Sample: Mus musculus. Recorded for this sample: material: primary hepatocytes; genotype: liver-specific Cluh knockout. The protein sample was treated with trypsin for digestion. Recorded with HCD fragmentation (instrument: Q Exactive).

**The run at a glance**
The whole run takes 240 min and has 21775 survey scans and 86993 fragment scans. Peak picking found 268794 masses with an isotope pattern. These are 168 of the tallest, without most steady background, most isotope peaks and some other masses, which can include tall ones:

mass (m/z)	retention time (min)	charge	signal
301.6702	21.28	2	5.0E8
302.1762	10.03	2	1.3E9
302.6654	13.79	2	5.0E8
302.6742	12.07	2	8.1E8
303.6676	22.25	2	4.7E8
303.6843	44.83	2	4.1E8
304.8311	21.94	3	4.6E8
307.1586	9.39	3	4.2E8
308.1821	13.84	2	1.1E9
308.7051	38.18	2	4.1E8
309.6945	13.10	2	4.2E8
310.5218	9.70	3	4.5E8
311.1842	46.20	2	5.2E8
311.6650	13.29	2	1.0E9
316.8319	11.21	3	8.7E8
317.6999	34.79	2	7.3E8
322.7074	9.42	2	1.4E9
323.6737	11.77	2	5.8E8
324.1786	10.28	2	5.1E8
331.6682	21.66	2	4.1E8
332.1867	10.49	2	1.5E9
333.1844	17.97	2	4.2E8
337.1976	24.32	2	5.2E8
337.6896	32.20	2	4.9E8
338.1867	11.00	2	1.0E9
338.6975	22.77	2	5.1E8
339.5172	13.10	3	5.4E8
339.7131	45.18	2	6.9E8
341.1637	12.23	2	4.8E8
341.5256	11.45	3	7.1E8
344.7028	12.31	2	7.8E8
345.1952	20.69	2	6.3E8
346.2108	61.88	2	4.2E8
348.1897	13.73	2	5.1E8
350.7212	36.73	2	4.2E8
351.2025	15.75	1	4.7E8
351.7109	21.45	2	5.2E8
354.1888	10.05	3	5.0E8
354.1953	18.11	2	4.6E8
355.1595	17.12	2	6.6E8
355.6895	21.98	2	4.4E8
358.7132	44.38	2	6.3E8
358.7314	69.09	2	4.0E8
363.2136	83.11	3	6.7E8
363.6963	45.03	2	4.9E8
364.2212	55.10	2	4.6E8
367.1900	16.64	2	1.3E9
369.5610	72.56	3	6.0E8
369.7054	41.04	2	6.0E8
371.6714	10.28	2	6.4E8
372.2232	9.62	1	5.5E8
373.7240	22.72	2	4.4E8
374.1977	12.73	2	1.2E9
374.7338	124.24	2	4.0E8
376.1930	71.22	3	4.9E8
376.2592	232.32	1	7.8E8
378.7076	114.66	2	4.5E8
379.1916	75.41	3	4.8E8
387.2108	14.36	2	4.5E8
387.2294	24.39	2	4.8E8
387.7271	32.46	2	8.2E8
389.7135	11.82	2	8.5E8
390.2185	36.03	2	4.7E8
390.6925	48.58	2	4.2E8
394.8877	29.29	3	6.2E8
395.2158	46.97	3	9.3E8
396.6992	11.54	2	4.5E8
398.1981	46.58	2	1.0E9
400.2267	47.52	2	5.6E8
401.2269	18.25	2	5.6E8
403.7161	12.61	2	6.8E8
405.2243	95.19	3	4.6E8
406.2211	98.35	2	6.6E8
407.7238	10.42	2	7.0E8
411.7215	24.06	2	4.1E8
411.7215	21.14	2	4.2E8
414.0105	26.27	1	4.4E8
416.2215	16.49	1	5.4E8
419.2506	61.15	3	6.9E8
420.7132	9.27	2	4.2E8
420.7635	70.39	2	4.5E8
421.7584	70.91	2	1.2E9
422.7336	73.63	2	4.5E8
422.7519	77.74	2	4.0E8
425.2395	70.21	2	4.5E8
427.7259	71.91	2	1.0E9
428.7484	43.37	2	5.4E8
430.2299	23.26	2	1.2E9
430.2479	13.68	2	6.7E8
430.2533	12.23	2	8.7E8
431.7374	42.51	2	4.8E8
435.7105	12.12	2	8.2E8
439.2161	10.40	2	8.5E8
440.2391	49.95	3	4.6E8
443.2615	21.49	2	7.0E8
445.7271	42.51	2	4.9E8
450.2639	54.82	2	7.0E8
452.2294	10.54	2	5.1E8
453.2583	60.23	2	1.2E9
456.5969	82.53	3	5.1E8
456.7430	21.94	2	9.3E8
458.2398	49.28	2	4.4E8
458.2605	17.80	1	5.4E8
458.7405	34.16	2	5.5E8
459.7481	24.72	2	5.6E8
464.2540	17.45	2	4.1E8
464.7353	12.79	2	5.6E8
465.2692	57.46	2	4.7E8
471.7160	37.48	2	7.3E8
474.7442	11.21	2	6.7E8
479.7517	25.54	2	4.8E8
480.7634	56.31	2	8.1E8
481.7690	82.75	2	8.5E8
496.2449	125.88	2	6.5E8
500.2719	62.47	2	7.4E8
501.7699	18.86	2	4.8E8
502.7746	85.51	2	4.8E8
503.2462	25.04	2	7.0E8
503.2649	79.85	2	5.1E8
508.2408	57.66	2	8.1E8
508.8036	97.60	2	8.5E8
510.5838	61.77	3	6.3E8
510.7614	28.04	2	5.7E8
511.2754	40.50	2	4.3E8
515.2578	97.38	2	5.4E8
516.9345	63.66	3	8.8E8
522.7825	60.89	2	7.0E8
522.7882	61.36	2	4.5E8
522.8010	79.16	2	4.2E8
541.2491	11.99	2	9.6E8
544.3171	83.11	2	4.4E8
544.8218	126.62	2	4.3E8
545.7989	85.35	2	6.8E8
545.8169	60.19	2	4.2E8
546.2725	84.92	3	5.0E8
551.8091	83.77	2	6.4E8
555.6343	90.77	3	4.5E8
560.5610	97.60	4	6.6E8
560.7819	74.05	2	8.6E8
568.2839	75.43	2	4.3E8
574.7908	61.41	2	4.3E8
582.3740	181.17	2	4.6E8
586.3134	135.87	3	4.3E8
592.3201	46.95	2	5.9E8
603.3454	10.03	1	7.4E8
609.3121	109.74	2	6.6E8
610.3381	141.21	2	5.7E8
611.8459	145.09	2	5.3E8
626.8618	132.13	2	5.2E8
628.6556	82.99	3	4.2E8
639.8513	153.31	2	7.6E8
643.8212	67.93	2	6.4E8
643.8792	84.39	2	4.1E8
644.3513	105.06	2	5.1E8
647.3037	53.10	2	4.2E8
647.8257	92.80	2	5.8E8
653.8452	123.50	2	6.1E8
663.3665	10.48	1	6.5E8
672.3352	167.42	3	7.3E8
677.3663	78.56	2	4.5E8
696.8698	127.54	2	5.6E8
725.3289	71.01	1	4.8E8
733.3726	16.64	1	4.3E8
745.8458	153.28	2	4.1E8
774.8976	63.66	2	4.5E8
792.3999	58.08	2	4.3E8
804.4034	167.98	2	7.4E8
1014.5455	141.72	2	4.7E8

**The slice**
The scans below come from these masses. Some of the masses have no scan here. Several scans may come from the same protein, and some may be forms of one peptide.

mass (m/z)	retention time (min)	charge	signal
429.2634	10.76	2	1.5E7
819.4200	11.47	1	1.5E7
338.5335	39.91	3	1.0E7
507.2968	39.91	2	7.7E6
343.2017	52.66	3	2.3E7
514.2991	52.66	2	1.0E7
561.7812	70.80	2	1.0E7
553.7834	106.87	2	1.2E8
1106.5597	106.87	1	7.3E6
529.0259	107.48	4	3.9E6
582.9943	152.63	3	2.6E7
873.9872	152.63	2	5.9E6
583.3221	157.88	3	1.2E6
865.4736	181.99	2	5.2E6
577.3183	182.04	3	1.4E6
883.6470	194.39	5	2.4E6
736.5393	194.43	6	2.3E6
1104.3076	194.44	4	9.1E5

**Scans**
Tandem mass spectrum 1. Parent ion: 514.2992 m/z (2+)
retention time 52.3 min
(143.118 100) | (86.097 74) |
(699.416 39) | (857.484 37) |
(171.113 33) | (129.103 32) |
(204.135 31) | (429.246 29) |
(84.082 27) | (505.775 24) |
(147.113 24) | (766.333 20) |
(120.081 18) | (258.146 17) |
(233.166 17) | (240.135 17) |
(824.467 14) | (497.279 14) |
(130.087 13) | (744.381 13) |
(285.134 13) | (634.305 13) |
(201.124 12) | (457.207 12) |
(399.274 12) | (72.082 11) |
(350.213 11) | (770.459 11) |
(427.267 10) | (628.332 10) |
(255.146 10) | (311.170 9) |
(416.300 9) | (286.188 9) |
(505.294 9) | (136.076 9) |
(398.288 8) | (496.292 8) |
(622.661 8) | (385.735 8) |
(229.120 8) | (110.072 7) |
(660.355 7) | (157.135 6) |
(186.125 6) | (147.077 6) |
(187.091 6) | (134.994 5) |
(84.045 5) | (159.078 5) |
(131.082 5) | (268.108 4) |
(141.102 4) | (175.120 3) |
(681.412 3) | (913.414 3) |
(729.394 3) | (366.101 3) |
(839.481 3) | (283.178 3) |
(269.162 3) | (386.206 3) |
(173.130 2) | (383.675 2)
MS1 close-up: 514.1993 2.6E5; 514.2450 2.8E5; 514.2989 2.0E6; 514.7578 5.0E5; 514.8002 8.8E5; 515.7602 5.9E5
Potential peptides:
  GLSAPRIEGK: 0.99
Matched peaks: immonium E-H2O at 84.05, immonium K-NH3 at 84.08, immonium L/I at 86.10, y1-H2O at 129.10, y1-NH3 at 130.09, SA-CO internal at 131.08, a2 at 143.12, y1 at 147.11, SA internal at 159.08, b2 at 171.11, LS-CO internal at 173.13, y2-H2O at 186.13, LS internal at 201.12, y2 at 204.14, b3-H2O at 240.14, b3 at 258.15, b4-H2O at 311.17, y6++ at 350.21, y7++ at 385.74, y8++ at 429.25, PRIE internal at 496.29, precursor-H2O++ at 505.29, y6-H2O at 681.41, y6 at 699.42, y7 at 770.46, b8 at 824.47, y8-H2O at 839.48, y8 at 857.48

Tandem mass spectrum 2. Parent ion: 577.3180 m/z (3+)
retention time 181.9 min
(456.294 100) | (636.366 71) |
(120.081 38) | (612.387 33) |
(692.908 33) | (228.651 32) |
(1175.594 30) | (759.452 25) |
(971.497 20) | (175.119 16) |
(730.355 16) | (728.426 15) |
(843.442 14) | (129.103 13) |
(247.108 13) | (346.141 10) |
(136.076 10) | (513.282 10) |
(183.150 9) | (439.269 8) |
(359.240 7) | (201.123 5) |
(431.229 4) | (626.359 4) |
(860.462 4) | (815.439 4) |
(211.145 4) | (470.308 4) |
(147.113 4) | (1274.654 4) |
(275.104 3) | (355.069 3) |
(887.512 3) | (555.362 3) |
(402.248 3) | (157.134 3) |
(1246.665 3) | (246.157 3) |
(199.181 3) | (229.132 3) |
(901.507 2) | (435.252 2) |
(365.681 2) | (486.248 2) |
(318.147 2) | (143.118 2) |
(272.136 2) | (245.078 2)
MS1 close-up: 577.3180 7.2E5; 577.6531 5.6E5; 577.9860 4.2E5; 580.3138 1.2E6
Potential peptides:
  [-17.0265]-QYALDRIQFGVPLAR: 0.99
Matched peaks: immonium F at 120.08, immonium Y at 136.08, y1 at 175.12, PL-CO internal at 183.15, PL internal at 211.15, y4++ at 228.65, y2-NH3 at 229.13, y2 at 246.16, a2 at 247.11, DR internal at 272.14, b2 at 275.10, a3 at 318.15, b3 at 346.14, y3 at 359.24, b6++ at 365.68, y4-NH3 at 439.27, y4 at 456.29, b8++ at 486.25, DRIQ internal at 513.28, y5 at 555.36, y6 at 612.39, y11++ at 636.37, y12++ at 692.91, y13++ at 728.43, b6 at 730.36, y7 at 759.45, a7 at 815.44, b7 at 843.44, y8 at 887.51, b8 at 971.50, b10 at 1175.59, a11 at 1246.67, b11 at 1274.65

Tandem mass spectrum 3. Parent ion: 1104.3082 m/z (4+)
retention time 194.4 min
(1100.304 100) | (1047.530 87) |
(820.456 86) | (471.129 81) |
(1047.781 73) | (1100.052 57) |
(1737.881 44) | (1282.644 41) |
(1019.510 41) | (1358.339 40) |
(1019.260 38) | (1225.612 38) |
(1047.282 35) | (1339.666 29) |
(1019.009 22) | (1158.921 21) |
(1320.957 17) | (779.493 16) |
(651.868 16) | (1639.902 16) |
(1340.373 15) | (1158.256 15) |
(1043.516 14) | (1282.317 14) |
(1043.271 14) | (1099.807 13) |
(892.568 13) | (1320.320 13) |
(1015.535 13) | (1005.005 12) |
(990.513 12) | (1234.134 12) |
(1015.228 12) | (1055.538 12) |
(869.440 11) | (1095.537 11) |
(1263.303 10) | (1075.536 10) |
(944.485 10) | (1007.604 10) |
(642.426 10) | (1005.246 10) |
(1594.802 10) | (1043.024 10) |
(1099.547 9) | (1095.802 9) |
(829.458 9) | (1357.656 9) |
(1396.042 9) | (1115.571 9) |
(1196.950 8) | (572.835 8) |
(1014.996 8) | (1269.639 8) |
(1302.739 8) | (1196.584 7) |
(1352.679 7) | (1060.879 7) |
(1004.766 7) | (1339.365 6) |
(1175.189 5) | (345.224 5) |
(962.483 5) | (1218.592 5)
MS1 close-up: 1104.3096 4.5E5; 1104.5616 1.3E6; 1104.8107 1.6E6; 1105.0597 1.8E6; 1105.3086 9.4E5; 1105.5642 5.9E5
Potential peptides:
  DILGGNGISDEYHVIRHAMNLEAVNTYEGTHDIHALILGR: 0.99
Matched peaks: y3 at 345.22, y10++ at 572.84, y6 at 642.43, y12++ at 651.87, y7 at 779.49, y8 at 892.57, y25+++ at 944.49, y18++ at 990.51, y9 at 1007.60, y37++++ at 1019.01, y37++++ isotope at 1019.26, y37++++ 2nd isotope at 1019.51, y38++++ at 1047.28, y38++++ isotope at 1047.53, y38++++ 2nd isotope at 1047.78, y28+++ at 1060.88, precursor-H2O++++ at 1099.81, precursor-NH3++++ at 1100.05, precursor-NH3++++ isotope at 1100.30, y30+++ at 1158.26, y31+++ at 1196.58, y32+++ at 1225.61, y22++ at 1234.13, y33+++ at 1263.30, y23++ at 1269.64, y34+++ at 1282.32, y34+++ isotope at 1282.64, y12 at 1302.74, y35+++ at 1320.32, y37+++ at 1358.34, y38+++ at 1396.04

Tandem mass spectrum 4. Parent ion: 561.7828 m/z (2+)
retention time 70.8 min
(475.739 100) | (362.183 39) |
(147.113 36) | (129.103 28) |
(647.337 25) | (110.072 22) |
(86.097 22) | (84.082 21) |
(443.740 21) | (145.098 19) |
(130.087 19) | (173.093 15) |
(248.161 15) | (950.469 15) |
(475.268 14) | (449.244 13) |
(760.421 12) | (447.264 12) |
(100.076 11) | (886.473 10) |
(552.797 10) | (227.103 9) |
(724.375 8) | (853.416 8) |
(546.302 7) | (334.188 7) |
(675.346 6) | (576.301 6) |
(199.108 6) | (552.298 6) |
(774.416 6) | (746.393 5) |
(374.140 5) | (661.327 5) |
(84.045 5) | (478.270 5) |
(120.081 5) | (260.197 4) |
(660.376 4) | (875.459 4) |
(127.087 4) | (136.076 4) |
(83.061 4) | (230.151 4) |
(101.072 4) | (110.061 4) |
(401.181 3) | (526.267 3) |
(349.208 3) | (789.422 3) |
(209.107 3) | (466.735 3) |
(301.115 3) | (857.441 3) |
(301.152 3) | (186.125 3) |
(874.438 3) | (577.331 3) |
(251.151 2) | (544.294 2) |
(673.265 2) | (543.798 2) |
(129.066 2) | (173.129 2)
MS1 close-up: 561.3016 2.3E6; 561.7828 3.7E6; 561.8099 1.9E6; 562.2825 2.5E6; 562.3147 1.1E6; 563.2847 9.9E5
Potential peptides:
  ATPEM[+15.9949]VSMLK: 0.99
Matched peaks: immonium E-H2O at 84.05, immonium K-NH3 at 84.08, immonium L/I at 86.10, y1-H2O at 129.10, y1-NH3 at 130.09, a2 at 145.10, y1 at 147.11, b2 at 173.09, y2 at 260.20, PEM[+15.9949] internal at 374.14, y8-CH4SO++ at 443.74, y8-H2O++ at 466.74, y8++ at 475.74, y4 at 478.27, y9++ at 526.27, y6-CH4SO at 660.38, y6 at 724.38, y7-CH4SO at 789.42, y7 at 853.42, y8-CH4SO at 886.47, y8 at 950.47
Apparently also in the isolation window: REDLFITTK (2+), giving y2 at 248.16, y3 at 349.21, b3 at 401.18, b5 at 661.33, b6 at 774.42, b7 at 875.46

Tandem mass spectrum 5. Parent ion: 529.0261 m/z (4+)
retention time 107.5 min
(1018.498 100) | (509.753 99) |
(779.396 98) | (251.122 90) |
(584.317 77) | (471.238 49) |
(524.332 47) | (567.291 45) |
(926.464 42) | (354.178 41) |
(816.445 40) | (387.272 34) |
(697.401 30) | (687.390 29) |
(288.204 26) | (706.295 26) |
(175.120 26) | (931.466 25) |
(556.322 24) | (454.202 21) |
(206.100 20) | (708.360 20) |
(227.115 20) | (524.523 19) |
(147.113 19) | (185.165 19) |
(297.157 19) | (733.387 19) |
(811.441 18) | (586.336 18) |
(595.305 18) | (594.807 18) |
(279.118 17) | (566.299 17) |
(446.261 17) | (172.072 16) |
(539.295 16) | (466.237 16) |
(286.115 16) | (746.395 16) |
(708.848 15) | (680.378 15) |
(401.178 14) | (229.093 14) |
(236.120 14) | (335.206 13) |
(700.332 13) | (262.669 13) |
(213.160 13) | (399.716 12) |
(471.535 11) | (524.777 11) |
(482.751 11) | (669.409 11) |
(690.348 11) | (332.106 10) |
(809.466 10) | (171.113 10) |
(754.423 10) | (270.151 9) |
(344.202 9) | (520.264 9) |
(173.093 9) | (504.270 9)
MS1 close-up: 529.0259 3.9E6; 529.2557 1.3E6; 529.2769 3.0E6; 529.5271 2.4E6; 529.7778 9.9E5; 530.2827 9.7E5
Potential peptides:
  QARDILGGNGISDEYHVIR: 0.99
Matched peaks: LG internal at 171.11, GN internal at 172.07, y1 at 175.12, VI-CO internal at 185.17, VI internal at 213.16, b4-H2O++ at 227.12, GGN internal at 229.09, b4++ at 236.12, y4++ at 262.67, GGNG internal at 286.12, y2 at 288.20, y5++ at 344.20, y3 at 387.27, y6-H2O++ at 399.72, b4-NH3 at 454.20, y7++ at 466.24, b10-H2O++ at 482.75, y8++ at 509.75, y4 at 524.33, precursor-H2O++++ at 524.52, precursor-H2O++++ isotope at 524.78, b11-H2O++ at 539.30, a5 at 556.32, y9++ at 566.30, b5-NH3 at 567.29, b5 at 584.32, y10++ at 594.81, y10++ isotope at 595.31, a6 at 669.41, b6-NH3 at 680.38, y5 at 687.39, b6 at 697.40, y13-NH3++ at 700.33, y13++ at 708.85, b7 at 754.42, b8 at 811.44, y6 at 816.45, y7 at 931.47, y8 at 1018.50

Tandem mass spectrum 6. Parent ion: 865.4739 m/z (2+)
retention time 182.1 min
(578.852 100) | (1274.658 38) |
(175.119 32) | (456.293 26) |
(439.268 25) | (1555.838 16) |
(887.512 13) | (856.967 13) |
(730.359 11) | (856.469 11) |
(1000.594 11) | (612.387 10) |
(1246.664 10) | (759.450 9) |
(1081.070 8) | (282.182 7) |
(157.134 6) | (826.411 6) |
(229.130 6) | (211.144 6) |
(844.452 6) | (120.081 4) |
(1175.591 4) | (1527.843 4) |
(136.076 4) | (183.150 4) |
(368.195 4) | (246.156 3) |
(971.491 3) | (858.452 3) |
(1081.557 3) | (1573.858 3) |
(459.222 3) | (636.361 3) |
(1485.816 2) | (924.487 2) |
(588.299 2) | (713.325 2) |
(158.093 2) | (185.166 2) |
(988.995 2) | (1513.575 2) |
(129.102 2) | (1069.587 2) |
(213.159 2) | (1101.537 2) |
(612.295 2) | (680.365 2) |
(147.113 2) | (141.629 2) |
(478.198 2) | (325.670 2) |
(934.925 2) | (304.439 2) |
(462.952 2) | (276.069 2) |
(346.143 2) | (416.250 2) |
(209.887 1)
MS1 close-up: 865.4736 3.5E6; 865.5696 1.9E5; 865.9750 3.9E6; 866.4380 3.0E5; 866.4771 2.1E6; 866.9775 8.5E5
The same neutral mass as scan 2, at another charge and at about the same time. The peaks in common include that scan's b11, y1, y2, y4, y6, y7, y8 and y11++.
Potential peptides:
  [-17.0265]-QYALDRIQFGVPLAR: 0.99
Matched peaks: immonium F at 120.08, immonium Y at 136.08, y1-NH3 at 158.09, y1 at 175.12, PL-CO internal at 183.15, PL internal at 211.14, y2-NH3 at 229.13, y2 at 246.16, PLA internal at 282.18, b3 at 346.14, y4-NH3 at 439.27, y4 at 456.29, b4 at 459.22, y10++ at 578.85, b10++ at 588.30, y6 at 612.39, y11++ at 636.36, b6-NH3 at 713.33, b6 at 730.36, y7 at 759.45, b7-NH3 at 826.41, precursor-H2O++ at 856.47, precursor-NH3++ at 856.97, y8 at 887.51, b8 at 971.49, y9 at 1000.59, b9-NH3 at 1101.54, b10 at 1175.59, a11 at 1246.66, b11 at 1274.66, a14 at 1527.84, b14 at 1555.84

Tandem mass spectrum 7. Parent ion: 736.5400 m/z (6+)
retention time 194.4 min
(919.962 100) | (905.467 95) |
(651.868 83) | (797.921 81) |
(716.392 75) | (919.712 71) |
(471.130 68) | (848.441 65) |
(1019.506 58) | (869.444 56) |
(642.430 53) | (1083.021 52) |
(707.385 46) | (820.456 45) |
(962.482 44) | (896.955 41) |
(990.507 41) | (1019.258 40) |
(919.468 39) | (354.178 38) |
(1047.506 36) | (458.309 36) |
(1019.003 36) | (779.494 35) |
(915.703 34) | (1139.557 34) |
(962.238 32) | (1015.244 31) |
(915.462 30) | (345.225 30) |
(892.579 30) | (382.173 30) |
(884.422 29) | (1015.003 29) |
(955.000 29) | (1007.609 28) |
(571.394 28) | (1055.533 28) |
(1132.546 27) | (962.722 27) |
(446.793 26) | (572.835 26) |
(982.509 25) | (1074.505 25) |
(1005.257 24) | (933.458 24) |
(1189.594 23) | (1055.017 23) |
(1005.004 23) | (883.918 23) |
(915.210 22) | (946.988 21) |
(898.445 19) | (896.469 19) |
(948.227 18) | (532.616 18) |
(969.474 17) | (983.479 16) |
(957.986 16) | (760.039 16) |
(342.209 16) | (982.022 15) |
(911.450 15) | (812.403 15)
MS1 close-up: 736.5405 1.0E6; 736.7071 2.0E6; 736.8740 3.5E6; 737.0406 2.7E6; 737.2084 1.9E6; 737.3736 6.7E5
The same neutral mass as scan 3, in a different charge state and at about the same time. Shared peaks include scan 3's y3, y6, y7, y8, y9, y10++ and y12++.
Potential peptides:
  DILGGNGISDEYHVIRHAMNLEAVNTYEGTHDIHALILGR: 0.90
Matched peaks: y3 at 345.23, y8++ at 446.79, y4 at 458.31, y5 at 571.39, y10++ at 572.84, y6 at 642.43, y12++ at 651.87, y13-H2O++ at 707.39, y13++ at 716.39, y7 at 779.49, y14++ at 797.92, b22+++ at 812.40, y15++ at 848.44, y8 at 892.58, y16-H2O++ at 896.47, y16-NH3++ at 896.96, y16++ at 905.47, y17++ at 955.00, y9 at 1007.61

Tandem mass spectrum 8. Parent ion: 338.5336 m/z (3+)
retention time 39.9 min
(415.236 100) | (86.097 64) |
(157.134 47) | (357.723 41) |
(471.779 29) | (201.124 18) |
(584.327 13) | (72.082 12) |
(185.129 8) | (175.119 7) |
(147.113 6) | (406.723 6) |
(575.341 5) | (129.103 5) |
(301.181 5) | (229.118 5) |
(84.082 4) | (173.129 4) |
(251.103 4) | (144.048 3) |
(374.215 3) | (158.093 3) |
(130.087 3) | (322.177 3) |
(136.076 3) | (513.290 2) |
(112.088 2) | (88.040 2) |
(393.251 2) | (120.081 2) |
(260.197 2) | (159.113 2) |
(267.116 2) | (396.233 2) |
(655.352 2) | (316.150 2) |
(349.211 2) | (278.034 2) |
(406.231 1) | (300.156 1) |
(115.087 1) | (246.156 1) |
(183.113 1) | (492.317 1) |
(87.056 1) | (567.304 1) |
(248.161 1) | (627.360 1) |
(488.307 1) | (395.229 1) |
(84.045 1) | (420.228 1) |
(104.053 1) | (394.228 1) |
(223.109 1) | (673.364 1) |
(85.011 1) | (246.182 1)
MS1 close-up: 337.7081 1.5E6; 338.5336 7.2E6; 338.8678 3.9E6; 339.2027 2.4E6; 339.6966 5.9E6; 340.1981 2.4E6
Potential peptides:
  ALDIARQAR: 0.99
Matched peaks: immonium Q-NH3 at 84.05, immonium L/I at 86.10, immonium D at 88.04, immonium R-NH3 at 112.09, a2 at 157.13, y1-NH3 at 158.09, y1 at 175.12, b2 at 185.13, LD-CO internal at 201.12, LD internal at 229.12, y2 at 246.16, b3 at 300.16, y5++ at 301.18, y6-NH3++ at 349.21, y6++ at 357.72, y3 at 374.22, b4-H2O at 395.23, y7-H2O++ at 406.23, y7-NH3++ at 406.72, y7++ at 415.24, y8++ at 471.78, y4-NH3 at 513.29, y5-NH3 at 584.33

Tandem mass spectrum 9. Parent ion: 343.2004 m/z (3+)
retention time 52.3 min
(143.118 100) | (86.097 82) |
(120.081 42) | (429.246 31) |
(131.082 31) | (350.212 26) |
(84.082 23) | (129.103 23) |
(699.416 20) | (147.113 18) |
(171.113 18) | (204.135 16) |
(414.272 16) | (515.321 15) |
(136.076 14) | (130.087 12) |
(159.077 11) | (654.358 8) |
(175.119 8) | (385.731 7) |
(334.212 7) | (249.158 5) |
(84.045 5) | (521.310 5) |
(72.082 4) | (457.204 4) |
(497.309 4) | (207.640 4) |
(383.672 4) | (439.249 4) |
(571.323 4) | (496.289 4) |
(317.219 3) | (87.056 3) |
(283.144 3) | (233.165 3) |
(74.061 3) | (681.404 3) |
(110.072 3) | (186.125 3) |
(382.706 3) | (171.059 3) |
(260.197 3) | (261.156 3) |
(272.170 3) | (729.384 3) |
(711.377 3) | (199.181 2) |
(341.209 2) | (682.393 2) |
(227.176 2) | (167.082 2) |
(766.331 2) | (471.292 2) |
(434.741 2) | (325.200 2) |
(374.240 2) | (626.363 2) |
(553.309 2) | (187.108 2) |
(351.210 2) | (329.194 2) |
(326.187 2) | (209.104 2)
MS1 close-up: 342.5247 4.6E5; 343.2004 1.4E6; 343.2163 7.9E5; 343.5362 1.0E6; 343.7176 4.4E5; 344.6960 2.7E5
Same neutral mass as scan 1, at another charge and at about the same time. Recurring here: scan 1's b2, y1, y2, y6, y6++, y7++ and y8++.
Potential peptides:
  GLSAPRIEGK: 0.98
Matched peaks: y1++ at 74.06, immonium E-H2O at 84.05, immonium K-NH3 at 84.08, immonium L/I at 86.10, y1-H2O at 129.10, y1-NH3 at 130.09, SA-CO internal at 131.08, a2 at 143.12, y1 at 147.11, SA internal at 159.08, b2 at 171.11, y2-H2O at 186.13, y2-NH3 at 187.11, y2 at 204.14, APR internal at 325.20, y6-H2O++ at 341.21, y6++ at 350.21, y7++ at 385.73, y8++ at 429.25, PRIE internal at 496.29, PRIEG internal at 553.31, y6-H2O at 681.40, y6-NH3 at 682.39, y6 at 699.42

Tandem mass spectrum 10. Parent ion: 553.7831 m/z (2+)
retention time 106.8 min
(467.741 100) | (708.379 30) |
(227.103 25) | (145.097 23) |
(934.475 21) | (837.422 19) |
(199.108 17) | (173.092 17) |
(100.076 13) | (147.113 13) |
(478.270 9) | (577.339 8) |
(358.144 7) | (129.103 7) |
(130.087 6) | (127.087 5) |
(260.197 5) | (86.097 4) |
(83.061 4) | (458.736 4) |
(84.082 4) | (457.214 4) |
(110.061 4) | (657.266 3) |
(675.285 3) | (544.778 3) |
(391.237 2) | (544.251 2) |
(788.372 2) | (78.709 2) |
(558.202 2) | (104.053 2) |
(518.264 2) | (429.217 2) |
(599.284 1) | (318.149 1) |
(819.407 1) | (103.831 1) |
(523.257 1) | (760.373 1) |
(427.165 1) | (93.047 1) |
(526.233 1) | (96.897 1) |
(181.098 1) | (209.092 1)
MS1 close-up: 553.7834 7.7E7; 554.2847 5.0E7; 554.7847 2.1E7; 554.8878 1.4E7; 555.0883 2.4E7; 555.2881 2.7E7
Against scan 4, this peptide measures about 16.00 Da lighter. Shared peaks include scan 4's b2, y1, y2 and y4. Moved by the same mass, divided by the ion's charge: that scan's y6 to 708.38, y7 to 837.42, y8 to 934.48, y8++ to 467.74, y9++ to 518.26.
Potential peptides:
  ATPEMVSMLK: 0.99
Matched peaks: immonium K-NH3 at 84.08, immonium L/I at 86.10, immonium M at 104.05, y1-H2O at 129.10, y1-NH3 at 130.09, a2 at 145.10, y1 at 147.11, b2 at 173.09, TP-H2O internal at 181.10, TP internal at 199.11, PE-H2O internal at 209.09, PE internal at 227.10, y2 at 260.20, MVS internal at 318.15, PEM internal at 358.14, y3 at 391.24, PEMV internal at 457.21, y8-H2O++ at 458.74, y8++ at 467.74, y4 at 478.27, y9++ at 518.26, precursor-H2O++ at 544.78, y5 at 577.34, PEMVSM internal at 675.29, y6 at 708.38, y7-H2O at 819.41, y7 at 837.42, y8 at 934.48

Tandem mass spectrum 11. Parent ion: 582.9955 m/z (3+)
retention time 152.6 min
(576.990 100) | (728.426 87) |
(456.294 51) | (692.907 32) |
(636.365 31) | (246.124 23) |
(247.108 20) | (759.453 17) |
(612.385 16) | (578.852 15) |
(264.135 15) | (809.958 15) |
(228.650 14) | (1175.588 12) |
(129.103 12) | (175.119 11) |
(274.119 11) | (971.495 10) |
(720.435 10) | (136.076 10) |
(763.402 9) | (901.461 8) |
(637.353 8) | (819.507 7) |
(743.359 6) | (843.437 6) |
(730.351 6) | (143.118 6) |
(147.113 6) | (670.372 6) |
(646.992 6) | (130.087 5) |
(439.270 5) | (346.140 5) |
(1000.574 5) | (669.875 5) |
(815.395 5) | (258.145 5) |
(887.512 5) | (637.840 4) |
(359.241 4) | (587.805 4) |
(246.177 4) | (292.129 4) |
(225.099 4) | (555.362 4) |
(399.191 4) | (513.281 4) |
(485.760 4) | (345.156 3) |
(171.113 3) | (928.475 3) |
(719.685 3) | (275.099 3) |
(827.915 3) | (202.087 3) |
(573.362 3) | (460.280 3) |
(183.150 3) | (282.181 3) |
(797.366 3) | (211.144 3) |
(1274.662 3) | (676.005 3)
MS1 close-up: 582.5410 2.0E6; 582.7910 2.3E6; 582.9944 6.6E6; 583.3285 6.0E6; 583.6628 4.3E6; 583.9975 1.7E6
Against scan 6, this peptide measures about 17.03 Da heavier. Recurring here: scan 6's y1, y4, y6, y7, y8, y10++ and y11++.
Potential peptides:
  QYALDRIQFGVPLAR: 0.99
Matched peaks: immonium Y at 136.08, y1 at 175.12, PL-CO internal at 183.15, PL internal at 211.14, y4++ at 228.65, a2 at 264.14, b2-H2O at 274.12, PLA internal at 282.18, b2 at 292.13, b3-H2O at 345.16, b3-NH3 at 346.14, y3 at 359.24, y4-NH3 at 439.27, y4 at 456.29, b8-H2O++ at 485.76, DRIQ internal at 513.28, y5 at 555.36, precursor-H2O+++ at 576.99, y10++ at 578.85, b10-H2O++ at 587.81, y6 at 612.39, y11++ at 636.37, y12++ at 692.91, y13++ at 728.43, b6-NH3 at 730.35, y7 at 759.45, y14++ at 809.96, b7-NH3 at 843.44, y8 at 887.51, b8-NH3 at 971.50, b10-NH3 at 1175.59, b11-NH3 at 1274.66

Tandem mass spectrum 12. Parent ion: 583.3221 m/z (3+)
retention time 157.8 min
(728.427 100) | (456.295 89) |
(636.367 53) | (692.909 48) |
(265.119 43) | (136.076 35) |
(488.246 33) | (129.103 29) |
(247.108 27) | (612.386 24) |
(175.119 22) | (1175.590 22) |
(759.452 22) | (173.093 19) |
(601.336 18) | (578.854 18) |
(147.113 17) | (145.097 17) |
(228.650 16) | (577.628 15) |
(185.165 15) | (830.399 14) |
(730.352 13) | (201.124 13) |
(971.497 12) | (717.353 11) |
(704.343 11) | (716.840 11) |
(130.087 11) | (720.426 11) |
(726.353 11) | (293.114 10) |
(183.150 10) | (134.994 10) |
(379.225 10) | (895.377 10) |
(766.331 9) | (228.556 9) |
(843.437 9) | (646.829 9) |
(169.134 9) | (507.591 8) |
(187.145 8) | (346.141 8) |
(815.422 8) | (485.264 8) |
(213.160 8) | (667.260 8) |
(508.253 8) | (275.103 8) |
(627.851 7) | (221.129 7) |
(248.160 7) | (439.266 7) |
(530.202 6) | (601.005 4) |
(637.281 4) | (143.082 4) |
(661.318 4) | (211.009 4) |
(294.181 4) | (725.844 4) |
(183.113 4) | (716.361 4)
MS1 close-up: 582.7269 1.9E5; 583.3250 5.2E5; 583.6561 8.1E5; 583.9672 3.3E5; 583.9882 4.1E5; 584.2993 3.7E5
Relative to scan 11, the neutral mass is about 0.98 Da heavier. Recurring here: scan 11's y4, y4++, y6, y7, y10++, y11++, y12++ and y13++. Moved by the same mass: that scan's b2 to 293.11.
Potential peptides:
  Q[+0.9840]YALDRIQFGVPLAR: 0.99
Matched peaks: immonium Y at 136.08, y1 at 175.12, y4++ at 228.65, a2 at 265.12, b2-H2O at 275.10, b2 at 293.11, b3-H2O at 346.14, y4-NH3 at 439.27, y4 at 456.30, y10++ at 578.85, y6 at 612.39, y11-NH3++ at 627.85, y11++ at 636.37, y12++ at 692.91, y13++ at 728.43, b6-H2O at 730.35, y7 at 759.45, b7-H2O at 843.44, b8-H2O at 971.50, b10-H2O at 1175.59

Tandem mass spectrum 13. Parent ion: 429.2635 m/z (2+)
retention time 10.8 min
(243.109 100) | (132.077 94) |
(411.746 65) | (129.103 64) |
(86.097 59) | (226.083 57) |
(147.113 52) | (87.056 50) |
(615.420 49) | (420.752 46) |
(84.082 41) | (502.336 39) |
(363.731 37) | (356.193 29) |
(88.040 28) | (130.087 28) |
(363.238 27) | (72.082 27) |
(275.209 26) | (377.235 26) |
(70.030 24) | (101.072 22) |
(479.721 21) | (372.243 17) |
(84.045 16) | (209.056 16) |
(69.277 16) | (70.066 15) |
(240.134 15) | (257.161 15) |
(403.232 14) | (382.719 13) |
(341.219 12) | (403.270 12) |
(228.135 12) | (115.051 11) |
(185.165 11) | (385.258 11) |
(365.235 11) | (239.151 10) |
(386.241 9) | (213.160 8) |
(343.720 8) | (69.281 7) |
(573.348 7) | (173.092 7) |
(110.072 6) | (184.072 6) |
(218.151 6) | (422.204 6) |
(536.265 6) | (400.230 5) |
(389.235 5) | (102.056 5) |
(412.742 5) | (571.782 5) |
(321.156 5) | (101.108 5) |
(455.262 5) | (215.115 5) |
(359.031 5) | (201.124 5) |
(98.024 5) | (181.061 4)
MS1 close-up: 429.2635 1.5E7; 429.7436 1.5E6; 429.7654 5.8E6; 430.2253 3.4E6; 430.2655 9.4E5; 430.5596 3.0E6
Potential peptides:
  NQLVQKK: 0.99
Matched peaks: immonium V at 72.08, immonium Q-NH3 at 84.05, immonium K-NH3 at 84.08, immonium L/I at 86.10, a1 at 87.06, immonium Q at 101.07, immonium K at 101.11, y1-H2O at 129.10, y1-NH3 at 130.09, y1 at 147.11, LV-CO internal at 185.17, LV internal at 213.16, a2 at 215.12, b2-NH3 at 226.08, VQ internal at 228.14, b2 at 243.11, QK internal at 257.16, y2 at 275.21, QLV internal at 341.22, b3 at 356.19, y6-NH3++ at 363.73, y6++ at 372.24, y3-H2O at 385.26, y3-NH3 at 386.24, y3 at 403.27, precursor-NH3++ at 420.75, b4 at 455.26, y4 at 502.34, y5 at 615.42

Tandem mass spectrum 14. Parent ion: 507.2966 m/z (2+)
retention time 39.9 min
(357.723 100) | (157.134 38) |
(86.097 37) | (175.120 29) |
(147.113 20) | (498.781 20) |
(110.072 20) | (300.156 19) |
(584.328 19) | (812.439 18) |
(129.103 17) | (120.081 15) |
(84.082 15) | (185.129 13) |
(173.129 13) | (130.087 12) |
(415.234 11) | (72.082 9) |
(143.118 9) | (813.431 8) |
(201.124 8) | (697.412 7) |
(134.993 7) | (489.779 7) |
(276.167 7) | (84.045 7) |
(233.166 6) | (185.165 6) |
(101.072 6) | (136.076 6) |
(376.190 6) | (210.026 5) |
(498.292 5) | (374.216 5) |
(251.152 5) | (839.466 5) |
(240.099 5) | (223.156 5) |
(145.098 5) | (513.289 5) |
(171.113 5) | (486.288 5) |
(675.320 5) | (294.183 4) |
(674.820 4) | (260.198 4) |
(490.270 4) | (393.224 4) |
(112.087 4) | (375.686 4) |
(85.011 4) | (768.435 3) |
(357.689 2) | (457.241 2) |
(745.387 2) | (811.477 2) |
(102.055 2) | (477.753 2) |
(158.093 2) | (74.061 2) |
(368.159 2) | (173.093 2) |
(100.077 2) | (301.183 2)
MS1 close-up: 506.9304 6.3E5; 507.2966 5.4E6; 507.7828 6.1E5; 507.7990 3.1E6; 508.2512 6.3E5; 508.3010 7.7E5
Same neutral mass as scan 8, in a different charge state and at about the same time. Recurring here: that scan's b2, b3, y1, y3, y5++, y6++ and y7++.
Potential peptides:
  ALDIARQAR: 0.99
Matched peaks: immonium Q-NH3 at 84.05, immonium L/I at 86.10, immonium Q at 101.07, immonium R-NH3 at 112.09, a2 at 157.13, y1-NH3 at 158.09, y1 at 175.12, b2 at 185.13, b3 at 300.16, y5++ at 301.18, y6++ at 357.72, y3 at 374.22, y7++ at 415.23, precursor-H2O++ at 498.29, precursor-NH3++ at 498.78, y4-NH3 at 513.29, y5-NH3 at 584.33, y6-NH3 at 697.41, b7 at 768.44, a8 at 811.48, y7-NH3 at 812.44, b8 at 839.47

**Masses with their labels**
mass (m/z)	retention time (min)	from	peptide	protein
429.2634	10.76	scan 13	NQLVQKK	Gcdh
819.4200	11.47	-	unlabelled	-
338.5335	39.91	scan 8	ALDIARQAR	Gcdh
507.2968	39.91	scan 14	ALDIARQAR	Gcdh
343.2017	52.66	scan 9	GLSAPRIEGK	Gcdh
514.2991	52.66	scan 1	GLSAPRIEGK	Gcdh
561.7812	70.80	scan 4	ATPEM[+15.9949]VSMLK	Gcdh
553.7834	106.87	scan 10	ATPEMVSMLK	Gcdh
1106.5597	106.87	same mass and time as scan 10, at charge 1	ATPEMVSMLK	Gcdh
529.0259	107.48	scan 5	QARDILGGNGISDEYHVIR	Gcdh
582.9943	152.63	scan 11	QYALDRIQFGVPLAR	Gcdh
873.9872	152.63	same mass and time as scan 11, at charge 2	QYALDRIQFGVPLAR	Gcdh
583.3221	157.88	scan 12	Q[+0.9840]YALDRIQFGVPLAR	Gcdh
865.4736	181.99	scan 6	[-17.0265]-QYALDRIQFGVPLAR	Gcdh
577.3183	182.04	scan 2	[-17.0265]-QYALDRIQFGVPLAR	Gcdh
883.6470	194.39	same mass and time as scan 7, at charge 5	DILGGNGISDEYHVIRHAMNLEAVNTYEGTHDIHALILGR	Gcdh
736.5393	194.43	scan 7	DILGGNGISDEYHVIRHAMNLEAVNTYEGTHDIHALILGR	Gcdh
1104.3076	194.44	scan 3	DILGGNGISDEYHVIRHAMNLEAVNTYEGTHDIHALILGR	Gcdh

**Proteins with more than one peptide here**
- Scans 1, 2, 3, 4, 5, 6, 7, 8, 9, 10, 11, 12, 13 and 14: 7 peptides of Glutaryl-CoA dehydrogenase, mitochondrial (Gcdh, Q60759). These scans cover residues 244-253, 314-335, 362-371 and 378-426 of its 438 residues.